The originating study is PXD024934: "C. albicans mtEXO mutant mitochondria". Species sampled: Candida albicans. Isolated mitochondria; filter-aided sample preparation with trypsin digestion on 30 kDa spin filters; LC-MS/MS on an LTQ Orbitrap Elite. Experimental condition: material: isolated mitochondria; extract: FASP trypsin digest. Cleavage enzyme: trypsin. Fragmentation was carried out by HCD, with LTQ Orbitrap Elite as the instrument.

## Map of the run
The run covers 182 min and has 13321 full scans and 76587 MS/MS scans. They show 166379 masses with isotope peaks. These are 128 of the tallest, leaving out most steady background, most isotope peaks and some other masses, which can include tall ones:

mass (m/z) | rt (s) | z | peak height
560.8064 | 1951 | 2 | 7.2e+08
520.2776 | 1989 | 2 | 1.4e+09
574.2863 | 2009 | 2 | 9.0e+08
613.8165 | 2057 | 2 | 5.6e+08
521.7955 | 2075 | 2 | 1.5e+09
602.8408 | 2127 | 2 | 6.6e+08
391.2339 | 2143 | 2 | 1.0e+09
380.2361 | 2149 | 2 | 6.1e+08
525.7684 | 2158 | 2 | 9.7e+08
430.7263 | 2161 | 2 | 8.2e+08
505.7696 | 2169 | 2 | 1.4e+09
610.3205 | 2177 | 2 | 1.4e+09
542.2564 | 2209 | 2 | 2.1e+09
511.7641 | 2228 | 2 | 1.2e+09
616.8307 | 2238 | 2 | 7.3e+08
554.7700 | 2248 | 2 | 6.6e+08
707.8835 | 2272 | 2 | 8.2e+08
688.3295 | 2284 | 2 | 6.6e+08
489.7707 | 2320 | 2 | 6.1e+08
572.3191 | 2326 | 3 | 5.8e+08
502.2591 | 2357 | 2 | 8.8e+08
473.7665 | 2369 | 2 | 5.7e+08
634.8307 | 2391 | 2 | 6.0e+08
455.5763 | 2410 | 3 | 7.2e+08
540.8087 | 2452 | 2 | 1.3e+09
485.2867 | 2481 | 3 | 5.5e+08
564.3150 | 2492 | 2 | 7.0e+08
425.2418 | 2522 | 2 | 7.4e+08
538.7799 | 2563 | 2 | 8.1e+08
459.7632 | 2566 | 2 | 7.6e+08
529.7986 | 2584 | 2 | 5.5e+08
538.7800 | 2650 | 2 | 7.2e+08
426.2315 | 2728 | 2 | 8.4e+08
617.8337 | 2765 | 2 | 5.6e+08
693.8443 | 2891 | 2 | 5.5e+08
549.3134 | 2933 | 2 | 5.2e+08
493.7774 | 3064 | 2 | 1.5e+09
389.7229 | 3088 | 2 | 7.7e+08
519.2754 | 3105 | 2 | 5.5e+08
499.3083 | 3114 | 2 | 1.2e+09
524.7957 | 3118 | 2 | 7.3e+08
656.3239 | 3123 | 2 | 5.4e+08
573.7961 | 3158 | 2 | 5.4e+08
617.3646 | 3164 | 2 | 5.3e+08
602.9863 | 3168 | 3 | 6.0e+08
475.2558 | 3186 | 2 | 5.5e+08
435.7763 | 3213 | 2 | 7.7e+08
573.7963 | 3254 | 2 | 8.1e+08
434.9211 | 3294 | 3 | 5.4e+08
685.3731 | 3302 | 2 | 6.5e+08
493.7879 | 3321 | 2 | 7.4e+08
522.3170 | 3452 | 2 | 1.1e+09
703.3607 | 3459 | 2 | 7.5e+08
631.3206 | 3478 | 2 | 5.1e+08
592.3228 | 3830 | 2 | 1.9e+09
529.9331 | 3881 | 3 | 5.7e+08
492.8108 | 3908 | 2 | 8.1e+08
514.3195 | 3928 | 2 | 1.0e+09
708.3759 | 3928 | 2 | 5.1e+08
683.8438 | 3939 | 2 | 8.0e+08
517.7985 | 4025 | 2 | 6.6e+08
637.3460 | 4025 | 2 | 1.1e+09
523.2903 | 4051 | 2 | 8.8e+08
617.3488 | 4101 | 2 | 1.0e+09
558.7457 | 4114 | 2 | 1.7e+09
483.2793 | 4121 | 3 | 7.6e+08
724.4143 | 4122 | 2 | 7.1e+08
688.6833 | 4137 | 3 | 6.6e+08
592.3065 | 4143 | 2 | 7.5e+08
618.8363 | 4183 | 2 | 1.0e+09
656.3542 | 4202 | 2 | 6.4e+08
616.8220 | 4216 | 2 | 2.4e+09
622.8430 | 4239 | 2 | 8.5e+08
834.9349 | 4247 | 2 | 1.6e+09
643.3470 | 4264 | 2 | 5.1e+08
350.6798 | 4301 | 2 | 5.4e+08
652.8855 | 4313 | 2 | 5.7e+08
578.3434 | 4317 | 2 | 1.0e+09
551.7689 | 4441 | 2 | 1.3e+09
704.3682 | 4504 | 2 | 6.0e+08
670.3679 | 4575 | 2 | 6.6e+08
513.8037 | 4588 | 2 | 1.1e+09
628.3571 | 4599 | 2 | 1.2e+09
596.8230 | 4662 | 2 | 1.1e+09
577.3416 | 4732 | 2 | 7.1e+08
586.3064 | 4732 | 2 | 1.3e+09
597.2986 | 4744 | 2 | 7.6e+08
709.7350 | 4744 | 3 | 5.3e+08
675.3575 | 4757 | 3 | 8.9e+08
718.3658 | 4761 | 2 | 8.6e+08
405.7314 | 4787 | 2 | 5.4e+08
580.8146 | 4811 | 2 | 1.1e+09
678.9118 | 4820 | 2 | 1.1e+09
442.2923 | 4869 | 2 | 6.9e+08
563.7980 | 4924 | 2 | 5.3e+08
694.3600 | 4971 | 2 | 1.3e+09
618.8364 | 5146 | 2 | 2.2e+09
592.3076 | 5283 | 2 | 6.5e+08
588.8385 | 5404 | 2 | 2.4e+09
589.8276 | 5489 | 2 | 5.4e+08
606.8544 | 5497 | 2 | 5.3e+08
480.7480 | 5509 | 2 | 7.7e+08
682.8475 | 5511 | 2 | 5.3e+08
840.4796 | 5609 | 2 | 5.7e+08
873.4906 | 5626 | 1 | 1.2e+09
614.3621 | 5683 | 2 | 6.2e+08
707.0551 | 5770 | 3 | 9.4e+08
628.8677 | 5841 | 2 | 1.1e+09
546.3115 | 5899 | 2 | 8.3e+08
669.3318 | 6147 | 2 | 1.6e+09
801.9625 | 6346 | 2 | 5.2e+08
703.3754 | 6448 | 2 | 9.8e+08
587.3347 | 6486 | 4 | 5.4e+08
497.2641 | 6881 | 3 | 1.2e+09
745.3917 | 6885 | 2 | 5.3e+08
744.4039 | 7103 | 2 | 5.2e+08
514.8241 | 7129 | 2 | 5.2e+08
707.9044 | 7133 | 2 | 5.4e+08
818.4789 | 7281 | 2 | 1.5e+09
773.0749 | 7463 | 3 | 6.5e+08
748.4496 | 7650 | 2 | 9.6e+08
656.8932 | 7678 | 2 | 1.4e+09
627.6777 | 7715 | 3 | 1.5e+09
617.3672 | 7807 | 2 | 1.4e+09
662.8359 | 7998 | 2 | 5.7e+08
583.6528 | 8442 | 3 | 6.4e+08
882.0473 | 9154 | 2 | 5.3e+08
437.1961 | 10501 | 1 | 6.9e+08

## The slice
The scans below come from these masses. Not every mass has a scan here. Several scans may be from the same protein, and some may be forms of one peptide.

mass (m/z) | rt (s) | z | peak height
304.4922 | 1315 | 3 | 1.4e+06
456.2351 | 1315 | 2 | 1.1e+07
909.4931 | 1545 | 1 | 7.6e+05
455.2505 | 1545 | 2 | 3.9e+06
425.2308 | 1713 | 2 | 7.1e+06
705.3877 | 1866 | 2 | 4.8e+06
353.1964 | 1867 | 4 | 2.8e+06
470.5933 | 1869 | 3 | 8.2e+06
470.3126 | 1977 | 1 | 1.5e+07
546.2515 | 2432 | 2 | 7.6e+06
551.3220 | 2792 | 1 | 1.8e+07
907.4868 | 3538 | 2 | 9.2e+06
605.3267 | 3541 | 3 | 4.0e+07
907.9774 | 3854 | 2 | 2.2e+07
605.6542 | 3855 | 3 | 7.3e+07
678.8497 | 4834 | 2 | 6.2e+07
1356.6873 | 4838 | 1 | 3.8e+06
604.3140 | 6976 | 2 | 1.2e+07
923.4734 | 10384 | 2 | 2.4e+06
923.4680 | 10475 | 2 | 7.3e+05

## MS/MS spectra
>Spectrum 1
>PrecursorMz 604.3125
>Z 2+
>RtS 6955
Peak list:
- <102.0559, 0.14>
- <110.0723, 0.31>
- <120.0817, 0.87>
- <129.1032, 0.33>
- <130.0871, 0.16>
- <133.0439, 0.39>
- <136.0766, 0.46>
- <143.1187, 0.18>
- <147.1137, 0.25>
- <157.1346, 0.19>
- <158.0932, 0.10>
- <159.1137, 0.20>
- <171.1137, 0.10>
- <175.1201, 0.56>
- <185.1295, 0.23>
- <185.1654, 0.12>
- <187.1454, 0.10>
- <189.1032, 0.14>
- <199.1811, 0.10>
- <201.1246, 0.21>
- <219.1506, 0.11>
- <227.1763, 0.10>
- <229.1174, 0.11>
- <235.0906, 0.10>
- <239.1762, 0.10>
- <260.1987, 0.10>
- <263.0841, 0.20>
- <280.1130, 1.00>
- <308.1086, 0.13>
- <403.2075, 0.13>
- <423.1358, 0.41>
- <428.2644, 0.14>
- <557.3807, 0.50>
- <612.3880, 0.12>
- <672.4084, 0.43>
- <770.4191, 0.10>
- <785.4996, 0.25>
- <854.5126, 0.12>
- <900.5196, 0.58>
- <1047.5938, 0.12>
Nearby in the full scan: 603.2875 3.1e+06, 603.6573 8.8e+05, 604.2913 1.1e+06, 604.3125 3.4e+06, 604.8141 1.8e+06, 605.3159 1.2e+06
Assigned peaks:
F immonium	120.0817
a1	133.0439
y1-17	158.0932
y1	175.1201
int IL-28	199.1811
int IL	227.1763
a2	280.1130
b2	308.1086
b3	423.1358
y5	557.3807
y6	672.4084
y7	785.4996
y8	900.5196
y9	1047.5938
Best hit: C[+57.0215]FDIDGVILR (firm, 99%)
Protein: Phosphatidyl synthase (SRG1, A0A1D8PNE5)

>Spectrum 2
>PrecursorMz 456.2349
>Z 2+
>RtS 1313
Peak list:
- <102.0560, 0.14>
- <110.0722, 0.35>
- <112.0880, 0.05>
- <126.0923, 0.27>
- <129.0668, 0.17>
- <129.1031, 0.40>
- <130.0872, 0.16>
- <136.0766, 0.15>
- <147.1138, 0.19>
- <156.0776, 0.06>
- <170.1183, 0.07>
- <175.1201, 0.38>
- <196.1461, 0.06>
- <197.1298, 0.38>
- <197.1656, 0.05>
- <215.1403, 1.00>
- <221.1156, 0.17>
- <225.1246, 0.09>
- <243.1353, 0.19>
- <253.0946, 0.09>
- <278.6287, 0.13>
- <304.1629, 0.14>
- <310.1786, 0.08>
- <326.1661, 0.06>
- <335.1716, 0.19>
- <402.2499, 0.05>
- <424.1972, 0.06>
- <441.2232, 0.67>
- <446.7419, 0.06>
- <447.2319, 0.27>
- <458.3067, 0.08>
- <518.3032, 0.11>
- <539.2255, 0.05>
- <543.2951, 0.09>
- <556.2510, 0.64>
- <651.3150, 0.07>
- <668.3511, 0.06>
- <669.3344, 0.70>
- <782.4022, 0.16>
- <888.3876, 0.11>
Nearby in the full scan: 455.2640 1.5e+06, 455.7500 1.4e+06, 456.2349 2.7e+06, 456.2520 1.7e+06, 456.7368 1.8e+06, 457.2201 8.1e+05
Assigned peaks:
a1	102.0560
H immonium	110.0722
R-17 immonium	112.0880
y1	175.1201
a2	215.1403
b2-18	225.1246
b2	243.1353
int DH	253.0946
y4^2	278.6287
y2	304.1629
y5-18^2	326.1661
y5^2	335.1716
y3-17	424.1972
y3	441.2232
parent-18^2	447.2319
y4-17	539.2255
y4	556.2510
y5	669.3344
Best hit: EIIDHER (firm, 99%)
Protein: Phosphatidyl synthase (SRG1, A0A1D8PNE5)

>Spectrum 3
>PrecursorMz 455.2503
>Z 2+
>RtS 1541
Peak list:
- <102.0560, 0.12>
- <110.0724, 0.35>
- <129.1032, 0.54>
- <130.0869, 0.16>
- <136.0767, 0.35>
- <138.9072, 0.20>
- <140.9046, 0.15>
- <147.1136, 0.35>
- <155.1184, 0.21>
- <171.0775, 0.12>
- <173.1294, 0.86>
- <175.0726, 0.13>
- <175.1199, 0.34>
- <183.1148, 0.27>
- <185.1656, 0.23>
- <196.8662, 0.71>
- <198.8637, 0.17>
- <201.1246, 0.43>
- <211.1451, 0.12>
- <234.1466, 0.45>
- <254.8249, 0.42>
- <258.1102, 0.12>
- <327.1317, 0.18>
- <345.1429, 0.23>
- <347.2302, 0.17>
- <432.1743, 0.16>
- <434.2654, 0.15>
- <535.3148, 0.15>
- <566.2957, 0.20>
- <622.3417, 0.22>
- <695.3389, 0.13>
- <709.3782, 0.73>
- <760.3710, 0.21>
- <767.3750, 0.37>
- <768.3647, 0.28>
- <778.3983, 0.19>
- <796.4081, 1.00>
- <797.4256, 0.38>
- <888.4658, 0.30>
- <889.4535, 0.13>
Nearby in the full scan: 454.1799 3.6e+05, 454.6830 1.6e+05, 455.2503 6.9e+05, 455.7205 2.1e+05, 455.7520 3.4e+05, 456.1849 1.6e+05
Assigned peaks:
y1-18	129.1032
y1-17	130.0869
y1	147.1136
a2	173.1294
int SS	175.0726
b2-18	183.1148
b2	201.1246
y2	234.1466
y3	347.2302
y4	434.2654
y5	535.3148
y6	622.3417
y7	709.3782
y8-18	778.3983
y8	796.4081
Best hit: LSSSTSLSK (firm, 99%)
Protein: Phosphatidyl synthase (SRG1, A0A1D8PNE5)

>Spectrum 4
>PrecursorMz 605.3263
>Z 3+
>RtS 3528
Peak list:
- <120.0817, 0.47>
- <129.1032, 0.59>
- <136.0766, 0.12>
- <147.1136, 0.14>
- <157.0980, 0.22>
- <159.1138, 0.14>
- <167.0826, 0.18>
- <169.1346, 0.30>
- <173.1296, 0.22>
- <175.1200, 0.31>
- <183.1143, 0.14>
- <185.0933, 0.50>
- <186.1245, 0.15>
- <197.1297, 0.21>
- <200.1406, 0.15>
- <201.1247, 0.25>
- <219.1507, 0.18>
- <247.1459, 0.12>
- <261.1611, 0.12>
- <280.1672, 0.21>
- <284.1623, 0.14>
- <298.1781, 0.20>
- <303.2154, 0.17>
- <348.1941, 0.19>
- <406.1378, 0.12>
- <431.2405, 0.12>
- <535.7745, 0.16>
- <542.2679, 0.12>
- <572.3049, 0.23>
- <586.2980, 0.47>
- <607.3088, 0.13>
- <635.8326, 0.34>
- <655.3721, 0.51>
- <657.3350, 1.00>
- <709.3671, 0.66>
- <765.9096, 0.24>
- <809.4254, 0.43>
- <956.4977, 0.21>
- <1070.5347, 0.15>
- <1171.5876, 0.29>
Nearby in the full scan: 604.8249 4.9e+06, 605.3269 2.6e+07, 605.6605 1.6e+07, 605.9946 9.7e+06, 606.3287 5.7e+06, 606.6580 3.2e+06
Assigned peaks:
F immonium	120.0817
int PS-28	157.0980
int PS-18	167.0826
a2	169.1346
int SI-28	173.1296
y1	175.1200
int SI-18	183.1143
int PS	185.0933
int GK	186.1245
b2	197.1297
int SI	201.1247
int FV-28	219.1507
int FV	247.1459
int IF	261.1611
int PSI-18	280.1672
b3	284.1623
int PSI	298.1781
int SIF	348.1941
y3	431.2405
y10^2	535.7745
y4-18	542.2679
y16^3	572.3049
y11^2	586.2980
y12^2	635.8326
y5	657.3350
y13^2	709.3671
y14^2	765.9096
y15^2	809.4254
y9	956.4977
y10	1070.5347
y11	1171.5876
Best hit: VPSIFVTNGGGKPEQQR (firm, 99%)
Protein: Phosphatidyl synthase (SRG1, A0A1D8PNE5)

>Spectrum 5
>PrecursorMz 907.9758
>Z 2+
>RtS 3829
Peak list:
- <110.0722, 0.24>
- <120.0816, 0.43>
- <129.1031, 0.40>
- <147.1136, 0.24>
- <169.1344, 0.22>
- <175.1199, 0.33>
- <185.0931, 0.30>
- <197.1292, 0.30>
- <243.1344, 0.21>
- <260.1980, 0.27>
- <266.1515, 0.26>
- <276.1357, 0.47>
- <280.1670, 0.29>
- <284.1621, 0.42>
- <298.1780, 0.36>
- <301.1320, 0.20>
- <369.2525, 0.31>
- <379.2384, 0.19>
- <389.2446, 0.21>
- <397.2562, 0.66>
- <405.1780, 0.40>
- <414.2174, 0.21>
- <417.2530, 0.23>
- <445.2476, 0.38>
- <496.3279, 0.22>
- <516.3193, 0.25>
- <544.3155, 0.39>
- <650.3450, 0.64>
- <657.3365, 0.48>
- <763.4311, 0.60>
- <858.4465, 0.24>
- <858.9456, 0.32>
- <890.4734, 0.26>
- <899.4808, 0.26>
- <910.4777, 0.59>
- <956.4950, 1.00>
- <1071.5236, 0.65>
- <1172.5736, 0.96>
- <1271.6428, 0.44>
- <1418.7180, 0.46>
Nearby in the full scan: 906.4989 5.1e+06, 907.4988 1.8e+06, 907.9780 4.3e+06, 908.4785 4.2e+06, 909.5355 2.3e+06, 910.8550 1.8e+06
Against scan 4, this peptide measures about 0.98 Da heavier. Recurring here: scan 4's b2, b3, y1, y5 and y9. Moved by the same mass: that scan's y10 to 1071.5236, y11 to 1172.5736.
Assigned peaks:
F immonium	120.0816
a2	169.1344
y1	175.1199
int PS	185.0931
b2	197.1292
b3-18	266.1515
int PSI-18	280.1670
b3	284.1621
int PSI	298.1780
b4-18	379.2384
y3-17	414.2174
int PSIF	445.2476
a5	516.3193
b5	544.3155
y5	657.3365
y16^2	858.4465
y16^2 isotope	858.9456
y8	899.4808
y9	956.4950
y10	1071.5236
y11	1172.5736
y12	1271.6428
y13	1418.7180
Best hit: VPSIFVTN[+0.9840]GGGKPEQQR (firm, 99%)
Protein: Phosphatidyl synthase (SRG1, A0A1D8PNE5)

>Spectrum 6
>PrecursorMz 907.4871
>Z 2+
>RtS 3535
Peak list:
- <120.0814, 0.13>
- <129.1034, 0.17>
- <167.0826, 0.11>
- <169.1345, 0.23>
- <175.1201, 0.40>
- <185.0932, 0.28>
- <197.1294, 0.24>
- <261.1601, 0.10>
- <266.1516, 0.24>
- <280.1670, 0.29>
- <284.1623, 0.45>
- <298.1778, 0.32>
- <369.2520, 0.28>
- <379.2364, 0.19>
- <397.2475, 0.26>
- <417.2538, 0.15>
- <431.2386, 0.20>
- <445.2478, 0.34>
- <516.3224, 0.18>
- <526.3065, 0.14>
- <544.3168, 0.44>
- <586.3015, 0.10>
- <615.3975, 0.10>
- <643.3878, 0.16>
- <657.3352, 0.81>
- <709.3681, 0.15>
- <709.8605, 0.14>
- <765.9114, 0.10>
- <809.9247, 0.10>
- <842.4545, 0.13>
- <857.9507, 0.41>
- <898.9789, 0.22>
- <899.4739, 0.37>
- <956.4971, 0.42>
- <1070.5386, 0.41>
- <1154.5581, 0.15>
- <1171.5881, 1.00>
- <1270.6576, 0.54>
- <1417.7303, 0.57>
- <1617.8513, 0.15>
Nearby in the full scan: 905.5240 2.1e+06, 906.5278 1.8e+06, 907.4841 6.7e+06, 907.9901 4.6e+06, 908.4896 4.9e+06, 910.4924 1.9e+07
Same neutral mass as scan 4, at another charge and at about the same time. The peaks in common include that scan's y3, y5, y9, y10, y11, y11^2, y13^2 and y14^2.
Assigned peaks:
F immonium	120.0814
int PS-18	167.0826
a2	169.1345
y1	175.1201
int PS	185.0932
b2	197.1294
int IF	261.1601
b3-18	266.1516
int PSI-18	280.1670
b3	284.1623
int PSI	298.1778
a4	369.2520
b4-18	379.2364
b4	397.2475
y3	431.2386
int PSIF	445.2478
a5	516.3224
b5-18	526.3065
b5	544.3168
y11^2	586.3015
b6	643.3878
y5	657.3352
y13^2	709.3681
y14^2	765.9114
y7	842.4545
y16^2	857.9507
parent-17^2	898.9789
y8	899.4739
y9	956.4971
y10	1070.5386
y11-17	1154.5581
y11	1171.5881
y12	1270.6576
y13	1417.7303
y15	1617.8513
Best hit: VPSIFVTNGGGKPEQQR (firm, 99%)
Protein: Phosphatidyl synthase (SRG1, A0A1D8PNE5)

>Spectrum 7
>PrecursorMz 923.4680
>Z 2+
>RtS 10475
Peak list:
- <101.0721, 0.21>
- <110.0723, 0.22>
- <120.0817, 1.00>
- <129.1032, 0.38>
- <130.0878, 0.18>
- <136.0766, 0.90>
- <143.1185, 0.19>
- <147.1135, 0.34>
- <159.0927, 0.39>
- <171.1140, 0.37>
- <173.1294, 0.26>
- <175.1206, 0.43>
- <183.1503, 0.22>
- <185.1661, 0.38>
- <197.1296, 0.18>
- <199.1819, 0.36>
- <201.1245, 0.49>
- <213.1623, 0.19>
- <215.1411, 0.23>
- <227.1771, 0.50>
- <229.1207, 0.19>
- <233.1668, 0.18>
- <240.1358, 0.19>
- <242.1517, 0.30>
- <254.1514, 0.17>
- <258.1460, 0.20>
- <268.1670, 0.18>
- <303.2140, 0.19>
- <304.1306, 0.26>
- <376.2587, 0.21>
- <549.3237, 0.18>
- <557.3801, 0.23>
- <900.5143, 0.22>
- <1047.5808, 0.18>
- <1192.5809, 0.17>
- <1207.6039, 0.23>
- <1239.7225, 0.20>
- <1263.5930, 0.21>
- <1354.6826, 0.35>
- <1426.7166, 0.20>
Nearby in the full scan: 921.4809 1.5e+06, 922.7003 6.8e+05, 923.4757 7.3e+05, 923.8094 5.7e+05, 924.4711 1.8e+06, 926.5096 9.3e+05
Compared with scan 1, the neutral mass is about 638.31 Da heavier. Shared peaks include scan 1's y1, y5, y8 and y9.
Assigned peaks:
F immonium	120.0817
Y immonium	136.0766
a2	143.1185
b2	171.1140
y1	175.1206
b3-18	240.1358
b3	258.1460
y5	557.3801
y8	900.5143
y9	1047.5808
y10	1207.6039
y11	1354.6826
Best hit: VASYAFC[+57.0215]FDIDGVILR (firm, 99%)
Protein: Phosphatidyl synthase (SRG1, A0A1D8PNE5)

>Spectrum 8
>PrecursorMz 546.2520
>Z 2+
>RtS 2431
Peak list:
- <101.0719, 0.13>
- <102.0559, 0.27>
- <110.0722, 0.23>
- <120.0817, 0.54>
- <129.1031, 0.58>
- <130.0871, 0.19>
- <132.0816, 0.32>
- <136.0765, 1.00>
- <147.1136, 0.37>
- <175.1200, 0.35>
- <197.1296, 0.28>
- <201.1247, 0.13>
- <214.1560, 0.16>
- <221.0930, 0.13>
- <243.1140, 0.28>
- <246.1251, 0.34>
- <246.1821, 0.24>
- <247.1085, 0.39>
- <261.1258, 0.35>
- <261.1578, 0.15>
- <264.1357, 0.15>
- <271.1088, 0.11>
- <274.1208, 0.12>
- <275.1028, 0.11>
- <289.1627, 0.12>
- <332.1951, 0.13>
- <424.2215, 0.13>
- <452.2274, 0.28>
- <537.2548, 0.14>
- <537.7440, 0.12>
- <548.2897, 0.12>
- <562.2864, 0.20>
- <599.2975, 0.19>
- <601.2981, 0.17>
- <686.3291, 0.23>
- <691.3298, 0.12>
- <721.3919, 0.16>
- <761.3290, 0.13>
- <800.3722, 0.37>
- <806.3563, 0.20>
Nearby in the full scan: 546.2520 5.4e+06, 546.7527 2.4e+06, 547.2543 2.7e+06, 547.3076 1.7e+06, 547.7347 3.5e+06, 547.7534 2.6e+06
Assigned peaks:
a1	101.0719
F immonium	120.0817
Y immonium	136.0765
y1	175.1200
a2	264.1357
b2-18	274.1208
b2-17	275.1028
y2	289.1627
y3	452.2274
parent-17^2	537.7440
y4	599.2975
y5	686.3291
y6	800.3722
Best hit: QYNSFYNR (firm, 99%)
Protein: Rhomboid protease (CAALFM_C302030WA, A0A1D8PJD6)

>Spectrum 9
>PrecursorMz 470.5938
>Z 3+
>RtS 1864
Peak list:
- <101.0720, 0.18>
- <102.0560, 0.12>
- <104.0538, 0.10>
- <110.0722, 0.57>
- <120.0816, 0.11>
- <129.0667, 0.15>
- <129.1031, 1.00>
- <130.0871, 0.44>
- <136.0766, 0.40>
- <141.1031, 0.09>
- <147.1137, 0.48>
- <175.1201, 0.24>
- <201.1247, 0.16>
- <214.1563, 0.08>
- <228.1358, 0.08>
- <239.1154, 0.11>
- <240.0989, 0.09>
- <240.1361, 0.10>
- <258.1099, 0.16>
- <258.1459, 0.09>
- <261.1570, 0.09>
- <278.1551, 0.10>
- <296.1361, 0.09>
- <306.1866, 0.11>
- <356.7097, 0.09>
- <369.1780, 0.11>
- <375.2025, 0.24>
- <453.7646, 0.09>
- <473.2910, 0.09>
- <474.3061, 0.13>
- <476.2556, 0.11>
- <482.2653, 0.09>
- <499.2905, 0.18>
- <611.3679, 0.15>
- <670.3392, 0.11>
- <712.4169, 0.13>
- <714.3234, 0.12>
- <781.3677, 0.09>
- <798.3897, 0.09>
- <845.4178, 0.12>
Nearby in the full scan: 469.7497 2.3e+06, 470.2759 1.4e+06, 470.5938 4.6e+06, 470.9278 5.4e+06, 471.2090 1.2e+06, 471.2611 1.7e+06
Assigned peaks:
Q immonium	101.0720
E immonium	102.0560
M immonium	104.0538
H immonium	110.0722
y1-18	129.1031
y1-17	130.0871
y1	147.1137
int HT	239.1154
int EQ-18	240.0989
b2-18	240.1361
int EQ	258.1099
b2	258.1459
y2	278.1551
int GHT	296.1361
b3-17	369.1780
y4	476.2556
b4-17	482.2653
b4	499.2905
y6	670.3392
y7-17	781.3677
y7	798.3897
Best hit: KEQIIQGHTPMK (firm, 99%)
Protein: Phosphatidyl synthase (SRG1, A0A1D8PNE5)

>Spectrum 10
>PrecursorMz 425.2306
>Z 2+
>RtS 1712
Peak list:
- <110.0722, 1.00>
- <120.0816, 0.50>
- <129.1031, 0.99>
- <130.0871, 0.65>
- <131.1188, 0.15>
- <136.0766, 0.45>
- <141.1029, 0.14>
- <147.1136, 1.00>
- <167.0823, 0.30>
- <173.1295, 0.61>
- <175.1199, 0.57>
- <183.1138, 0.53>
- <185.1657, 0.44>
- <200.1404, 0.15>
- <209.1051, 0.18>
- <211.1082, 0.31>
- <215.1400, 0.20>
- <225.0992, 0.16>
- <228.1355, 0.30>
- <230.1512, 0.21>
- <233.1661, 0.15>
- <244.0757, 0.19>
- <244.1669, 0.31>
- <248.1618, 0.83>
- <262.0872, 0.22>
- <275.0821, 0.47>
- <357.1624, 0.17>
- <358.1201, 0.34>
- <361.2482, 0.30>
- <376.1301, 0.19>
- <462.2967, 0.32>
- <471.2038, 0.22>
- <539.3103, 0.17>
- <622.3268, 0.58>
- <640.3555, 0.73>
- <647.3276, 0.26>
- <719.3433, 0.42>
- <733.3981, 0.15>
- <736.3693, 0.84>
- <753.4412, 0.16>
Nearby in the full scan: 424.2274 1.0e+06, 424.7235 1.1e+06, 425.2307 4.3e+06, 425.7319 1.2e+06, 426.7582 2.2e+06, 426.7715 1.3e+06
Assigned peaks:
y1-18	129.1031
y1-17	130.0871
y1	147.1136
a2	200.1404
b2-17	211.1082
b2	228.1355
y2-18	230.1512
y2	248.1618
int NC[+57.0215]T-18	358.1201
y3	361.2482
int NC[+57.0215]T	376.1301
y4	462.2967
b4-18	471.2038
y5	622.3268
y6-17	719.3433
y6	736.3693
Best hit: LNC[+57.0215]TITK (firm, 99%)
Protein: Phosphatidyl synthase (SRG1, A0A1D8PNE5)

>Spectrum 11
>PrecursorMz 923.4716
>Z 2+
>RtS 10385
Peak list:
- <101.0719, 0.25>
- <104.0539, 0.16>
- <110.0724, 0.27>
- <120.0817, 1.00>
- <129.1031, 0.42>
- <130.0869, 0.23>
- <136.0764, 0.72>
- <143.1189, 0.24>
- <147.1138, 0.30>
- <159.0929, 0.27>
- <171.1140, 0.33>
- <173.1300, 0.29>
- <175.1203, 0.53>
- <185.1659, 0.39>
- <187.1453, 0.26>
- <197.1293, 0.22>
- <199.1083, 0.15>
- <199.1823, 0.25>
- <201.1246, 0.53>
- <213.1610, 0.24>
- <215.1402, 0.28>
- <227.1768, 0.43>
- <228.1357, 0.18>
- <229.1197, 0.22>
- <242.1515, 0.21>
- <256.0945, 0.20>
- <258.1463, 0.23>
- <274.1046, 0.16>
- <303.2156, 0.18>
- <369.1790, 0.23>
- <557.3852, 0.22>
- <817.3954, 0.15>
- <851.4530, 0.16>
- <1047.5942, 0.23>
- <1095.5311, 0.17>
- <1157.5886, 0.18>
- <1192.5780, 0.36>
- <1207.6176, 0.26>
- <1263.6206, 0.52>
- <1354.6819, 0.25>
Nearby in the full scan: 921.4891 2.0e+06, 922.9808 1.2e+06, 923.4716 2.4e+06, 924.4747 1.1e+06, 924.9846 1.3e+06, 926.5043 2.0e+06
Same precursor as scan 7, but 2 min earlier. Recurring here: scan 7's b2, b3, y1, y5, y9, y10 and y11.
Assigned peaks:
F immonium	120.0817
Y immonium	136.0764
a2	143.1189
b2	171.1140
y1	175.1203
b3	258.1463
y5	557.3852
y9	1047.5942
y10	1207.6176
y11	1354.6819
Best hit: VASYAFC[+57.0215]FDIDGVILR (good, 90%)
Protein: Phosphatidyl synthase (SRG1, A0A1D8PNE5)

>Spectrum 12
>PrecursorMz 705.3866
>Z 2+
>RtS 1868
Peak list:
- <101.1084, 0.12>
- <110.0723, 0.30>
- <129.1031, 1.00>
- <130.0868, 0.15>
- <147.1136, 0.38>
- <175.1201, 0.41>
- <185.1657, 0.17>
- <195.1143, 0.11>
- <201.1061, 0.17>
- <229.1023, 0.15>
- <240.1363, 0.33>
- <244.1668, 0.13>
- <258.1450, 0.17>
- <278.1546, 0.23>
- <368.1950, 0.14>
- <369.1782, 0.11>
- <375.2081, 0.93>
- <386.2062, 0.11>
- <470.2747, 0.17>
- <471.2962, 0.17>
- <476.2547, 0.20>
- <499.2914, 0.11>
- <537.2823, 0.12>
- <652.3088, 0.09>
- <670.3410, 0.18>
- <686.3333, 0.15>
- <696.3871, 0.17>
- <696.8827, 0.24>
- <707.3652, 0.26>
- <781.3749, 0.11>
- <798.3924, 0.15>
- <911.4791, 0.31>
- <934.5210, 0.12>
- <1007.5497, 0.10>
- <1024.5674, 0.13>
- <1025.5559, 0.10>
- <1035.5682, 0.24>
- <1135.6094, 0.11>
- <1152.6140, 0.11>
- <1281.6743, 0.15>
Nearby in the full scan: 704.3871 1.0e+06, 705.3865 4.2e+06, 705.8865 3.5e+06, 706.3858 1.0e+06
The same neutral mass as scan 9, in a different charge state and at about the same time. The peaks in common include that scan's b2, b4, y1, y2, y4, y6 and y7.
Assigned peaks:
a1	101.1084
H immonium	110.0723
y1-18	129.1031
y1-17	130.0868
y1	147.1136
int PM-28	201.1061
int PM	229.1023
b2-18	240.1363
b2	258.1450
y2	278.1546
b3-18	368.1950
b3-17	369.1782
y3	375.2081
b3	386.2062
a4	471.2962
y4	476.2547
b4	499.2914
y6	670.3410
parent-18^2	696.3871
parent-17^2	696.8827
y7-17	781.3749
y7	798.3924
y8	911.4791
b8	934.5210
y9-17	1007.5497
y9	1024.5674
b9	1035.5682
y10-17	1135.6094
y10	1152.6140
y11	1281.6743
Best hit: KEQIIQGHTPMK (firm, 99%)
Protein: Phosphatidyl synthase (SRG1, A0A1D8PNE5)

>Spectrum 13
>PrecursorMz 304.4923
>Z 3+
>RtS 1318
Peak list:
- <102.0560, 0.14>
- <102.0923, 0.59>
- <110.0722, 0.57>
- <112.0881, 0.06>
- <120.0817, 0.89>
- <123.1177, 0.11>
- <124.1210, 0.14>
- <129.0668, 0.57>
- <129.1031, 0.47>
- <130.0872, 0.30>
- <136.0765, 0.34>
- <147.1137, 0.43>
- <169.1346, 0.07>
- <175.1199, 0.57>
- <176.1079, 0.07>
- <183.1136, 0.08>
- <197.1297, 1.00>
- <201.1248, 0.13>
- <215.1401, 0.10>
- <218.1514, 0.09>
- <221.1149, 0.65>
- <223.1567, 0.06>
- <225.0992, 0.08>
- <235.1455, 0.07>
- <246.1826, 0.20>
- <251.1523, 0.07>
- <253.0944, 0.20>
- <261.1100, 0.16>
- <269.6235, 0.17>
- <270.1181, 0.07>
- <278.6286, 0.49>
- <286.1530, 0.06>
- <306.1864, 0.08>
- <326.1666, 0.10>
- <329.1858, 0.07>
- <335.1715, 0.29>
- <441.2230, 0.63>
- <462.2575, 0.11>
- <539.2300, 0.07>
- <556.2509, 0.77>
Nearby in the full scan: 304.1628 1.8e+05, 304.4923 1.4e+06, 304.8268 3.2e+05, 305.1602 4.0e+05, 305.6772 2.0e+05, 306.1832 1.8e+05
Same neutral mass as scan 2, at another charge and at about the same time. Recurring here: that scan's y1, y3, y4, y4^2 and y5^2.
Assigned peaks:
a1	102.0560
H immonium	110.0722
R-17 immonium	112.0881
y1	175.1199
a2	215.1401
y3^2	221.1149
int DH-28	225.0992
int DH	253.0944
y4-18^2	269.6235
y4-17^2	270.1181
y4^2	278.6286
y2-18	286.1530
y5-18^2	326.1666
y5^2	335.1715
y3	441.2230
y4	556.2509
Best hit: EIIDHER (good, 95%)
Protein: Phosphatidyl synthase (SRG1, A0A1D8PNE5)

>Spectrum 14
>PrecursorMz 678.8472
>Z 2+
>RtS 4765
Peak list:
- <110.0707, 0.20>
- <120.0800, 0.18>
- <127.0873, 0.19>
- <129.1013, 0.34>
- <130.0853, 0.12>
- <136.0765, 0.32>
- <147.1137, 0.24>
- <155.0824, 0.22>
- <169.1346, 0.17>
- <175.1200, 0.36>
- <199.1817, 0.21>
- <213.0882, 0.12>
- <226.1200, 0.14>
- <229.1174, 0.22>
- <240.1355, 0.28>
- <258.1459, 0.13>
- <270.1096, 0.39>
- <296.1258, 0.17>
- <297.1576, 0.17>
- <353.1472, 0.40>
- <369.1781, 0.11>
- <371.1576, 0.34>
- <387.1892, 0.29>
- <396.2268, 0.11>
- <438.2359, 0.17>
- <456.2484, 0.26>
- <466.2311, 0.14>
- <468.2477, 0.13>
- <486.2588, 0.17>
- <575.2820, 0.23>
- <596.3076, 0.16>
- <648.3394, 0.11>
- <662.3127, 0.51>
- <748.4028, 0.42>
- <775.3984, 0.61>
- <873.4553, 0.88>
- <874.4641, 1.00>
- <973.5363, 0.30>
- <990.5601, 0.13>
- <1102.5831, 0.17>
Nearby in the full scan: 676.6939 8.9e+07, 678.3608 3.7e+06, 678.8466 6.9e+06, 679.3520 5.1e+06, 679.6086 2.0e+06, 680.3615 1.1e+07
Assigned peaks:
a2	127.0873
y1-18	129.1013
y1-17	130.0853
y1	147.1137
b2	155.0824
b3	270.1096
int PQA	297.1576
b4-18	353.1472
b4	371.1576
int PQAV	396.2268
b5-18	466.2311
int PQAVEA	596.3076
y6	648.3394
y8	873.4553
Best hit: GPDTIPQAVEAMK (firm, 99%)
Protein: Phosphatidyl synthase (SRG1, A0A1D8PNE5)

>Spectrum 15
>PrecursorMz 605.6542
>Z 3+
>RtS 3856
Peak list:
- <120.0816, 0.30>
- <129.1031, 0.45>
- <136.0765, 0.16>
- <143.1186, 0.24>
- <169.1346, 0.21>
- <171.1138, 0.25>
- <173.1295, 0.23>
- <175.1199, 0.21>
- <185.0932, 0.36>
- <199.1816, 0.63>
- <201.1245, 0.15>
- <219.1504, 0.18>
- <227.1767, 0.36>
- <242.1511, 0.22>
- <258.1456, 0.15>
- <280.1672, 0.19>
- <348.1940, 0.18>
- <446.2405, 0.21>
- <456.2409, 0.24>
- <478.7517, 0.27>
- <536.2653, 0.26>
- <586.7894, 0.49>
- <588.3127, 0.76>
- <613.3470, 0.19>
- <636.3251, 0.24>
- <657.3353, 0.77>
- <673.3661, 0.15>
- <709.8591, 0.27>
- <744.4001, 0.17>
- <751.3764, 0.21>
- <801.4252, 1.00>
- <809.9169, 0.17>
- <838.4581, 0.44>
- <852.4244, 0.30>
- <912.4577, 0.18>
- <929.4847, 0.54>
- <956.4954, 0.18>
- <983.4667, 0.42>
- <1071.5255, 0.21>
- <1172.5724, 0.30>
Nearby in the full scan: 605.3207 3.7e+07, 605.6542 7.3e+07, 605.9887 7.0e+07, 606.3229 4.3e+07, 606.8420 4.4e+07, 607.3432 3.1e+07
Same neutral mass as scan 5, at another charge and at about the same time. Shared peaks include scan 5's y1, y5, y9, y10 and y11.
Assigned peaks:
F immonium	120.0816
a2	169.1346
y1	175.1199
int SIF	348.1940
y9^2	478.7517
y10^2	536.2653
y11^2	586.7894
y12^2	636.3251
y5	657.3353
y13^2	709.8591
y15^2	809.9169
y9	956.4954
y10	1071.5255
y11	1172.5724
Best hit: VPSIFVTN[+0.9840]GGGKPEQQR (firm, 99%)
Protein: Phosphatidyl synthase (SRG1, A0A1D8PNE5)

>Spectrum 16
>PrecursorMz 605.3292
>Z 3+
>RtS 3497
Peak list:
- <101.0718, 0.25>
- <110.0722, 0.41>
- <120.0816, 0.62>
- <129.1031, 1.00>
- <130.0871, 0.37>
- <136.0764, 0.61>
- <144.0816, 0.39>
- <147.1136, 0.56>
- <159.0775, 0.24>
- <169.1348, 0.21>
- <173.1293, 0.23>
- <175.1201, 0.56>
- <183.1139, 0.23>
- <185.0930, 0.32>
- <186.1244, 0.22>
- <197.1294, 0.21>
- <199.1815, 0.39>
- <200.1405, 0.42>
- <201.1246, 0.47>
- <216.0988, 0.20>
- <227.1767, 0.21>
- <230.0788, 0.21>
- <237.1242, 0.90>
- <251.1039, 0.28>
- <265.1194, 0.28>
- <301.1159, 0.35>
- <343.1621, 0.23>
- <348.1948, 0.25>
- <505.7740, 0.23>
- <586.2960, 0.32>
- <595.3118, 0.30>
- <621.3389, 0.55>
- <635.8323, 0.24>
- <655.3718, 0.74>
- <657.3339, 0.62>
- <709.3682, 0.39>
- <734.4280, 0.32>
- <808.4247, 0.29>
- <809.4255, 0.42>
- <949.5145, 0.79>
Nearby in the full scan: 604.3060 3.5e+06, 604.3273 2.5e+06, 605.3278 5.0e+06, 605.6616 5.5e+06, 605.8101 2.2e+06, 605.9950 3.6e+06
The same neutral mass as scan 6, in a different charge state. Shared peaks include scan 6's b2, y1, y5, y11^2 and y13^2.
Assigned peaks:
Q immonium	101.0718
F immonium	120.0816
a2	169.1348
y1	175.1201
b2	197.1294
int SIF	348.1948
y11^2	586.2960
y12^2	635.8323
y5	657.3339
y13^2	709.3682
y15^2	809.4255
Best hit: VPSIFVTNGGGKPEQQR (good, 90%)
Protein: Phosphatidyl synthase (SRG1, A0A1D8PNE5)

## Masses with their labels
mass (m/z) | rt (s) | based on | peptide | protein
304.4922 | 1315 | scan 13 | EIIDHER | SRG1
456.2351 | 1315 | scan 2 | EIIDHER | SRG1
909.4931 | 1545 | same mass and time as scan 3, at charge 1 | LSSSTSLSK | SRG1
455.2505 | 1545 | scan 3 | LSSSTSLSK | SRG1
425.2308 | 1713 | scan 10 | LNC[+57.0215]TITK | SRG1
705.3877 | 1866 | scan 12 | KEQIIQGHTPMK | SRG1
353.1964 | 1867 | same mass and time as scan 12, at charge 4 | KEQIIQGHTPMK | SRG1
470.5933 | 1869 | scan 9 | KEQIIQGHTPMK | SRG1
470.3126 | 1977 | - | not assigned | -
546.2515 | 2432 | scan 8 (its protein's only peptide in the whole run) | QYNSFYNR | Rhomboid protease (A0A1D8PJD6) (rests on one peptide)
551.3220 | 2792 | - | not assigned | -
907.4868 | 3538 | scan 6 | VPSIFVTNGGGKPEQQR | SRG1
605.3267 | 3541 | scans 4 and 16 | VPSIFVTNGGGKPEQQR | SRG1
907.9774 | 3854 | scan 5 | VPSIFVTN[+0.9840]GGGKPEQQR | SRG1
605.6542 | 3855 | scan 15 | VPSIFVTN[+0.9840]GGGKPEQQR | SRG1
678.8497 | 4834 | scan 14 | GPDTIPQAVEAMK | SRG1
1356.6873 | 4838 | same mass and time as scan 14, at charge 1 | GPDTIPQAVEAMK | SRG1
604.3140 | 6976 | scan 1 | C[+57.0215]FDIDGVILR | SRG1
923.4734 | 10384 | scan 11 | VASYAFC[+57.0215]FDIDGVILR | SRG1
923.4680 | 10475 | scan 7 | VASYAFC[+57.0215]FDIDGVILR | SRG1

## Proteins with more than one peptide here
- Scans 1, 2, 3, 4, 5, 6, 7, 9, 10, 11, 12, 13, 14, 15 and 16: 8 peptides of Phosphatidyl synthase (SRG1, A0A1D8PNE5). These scans cover residues 63-71, 101-136, 148-164 and 172-189 of its 597 residues.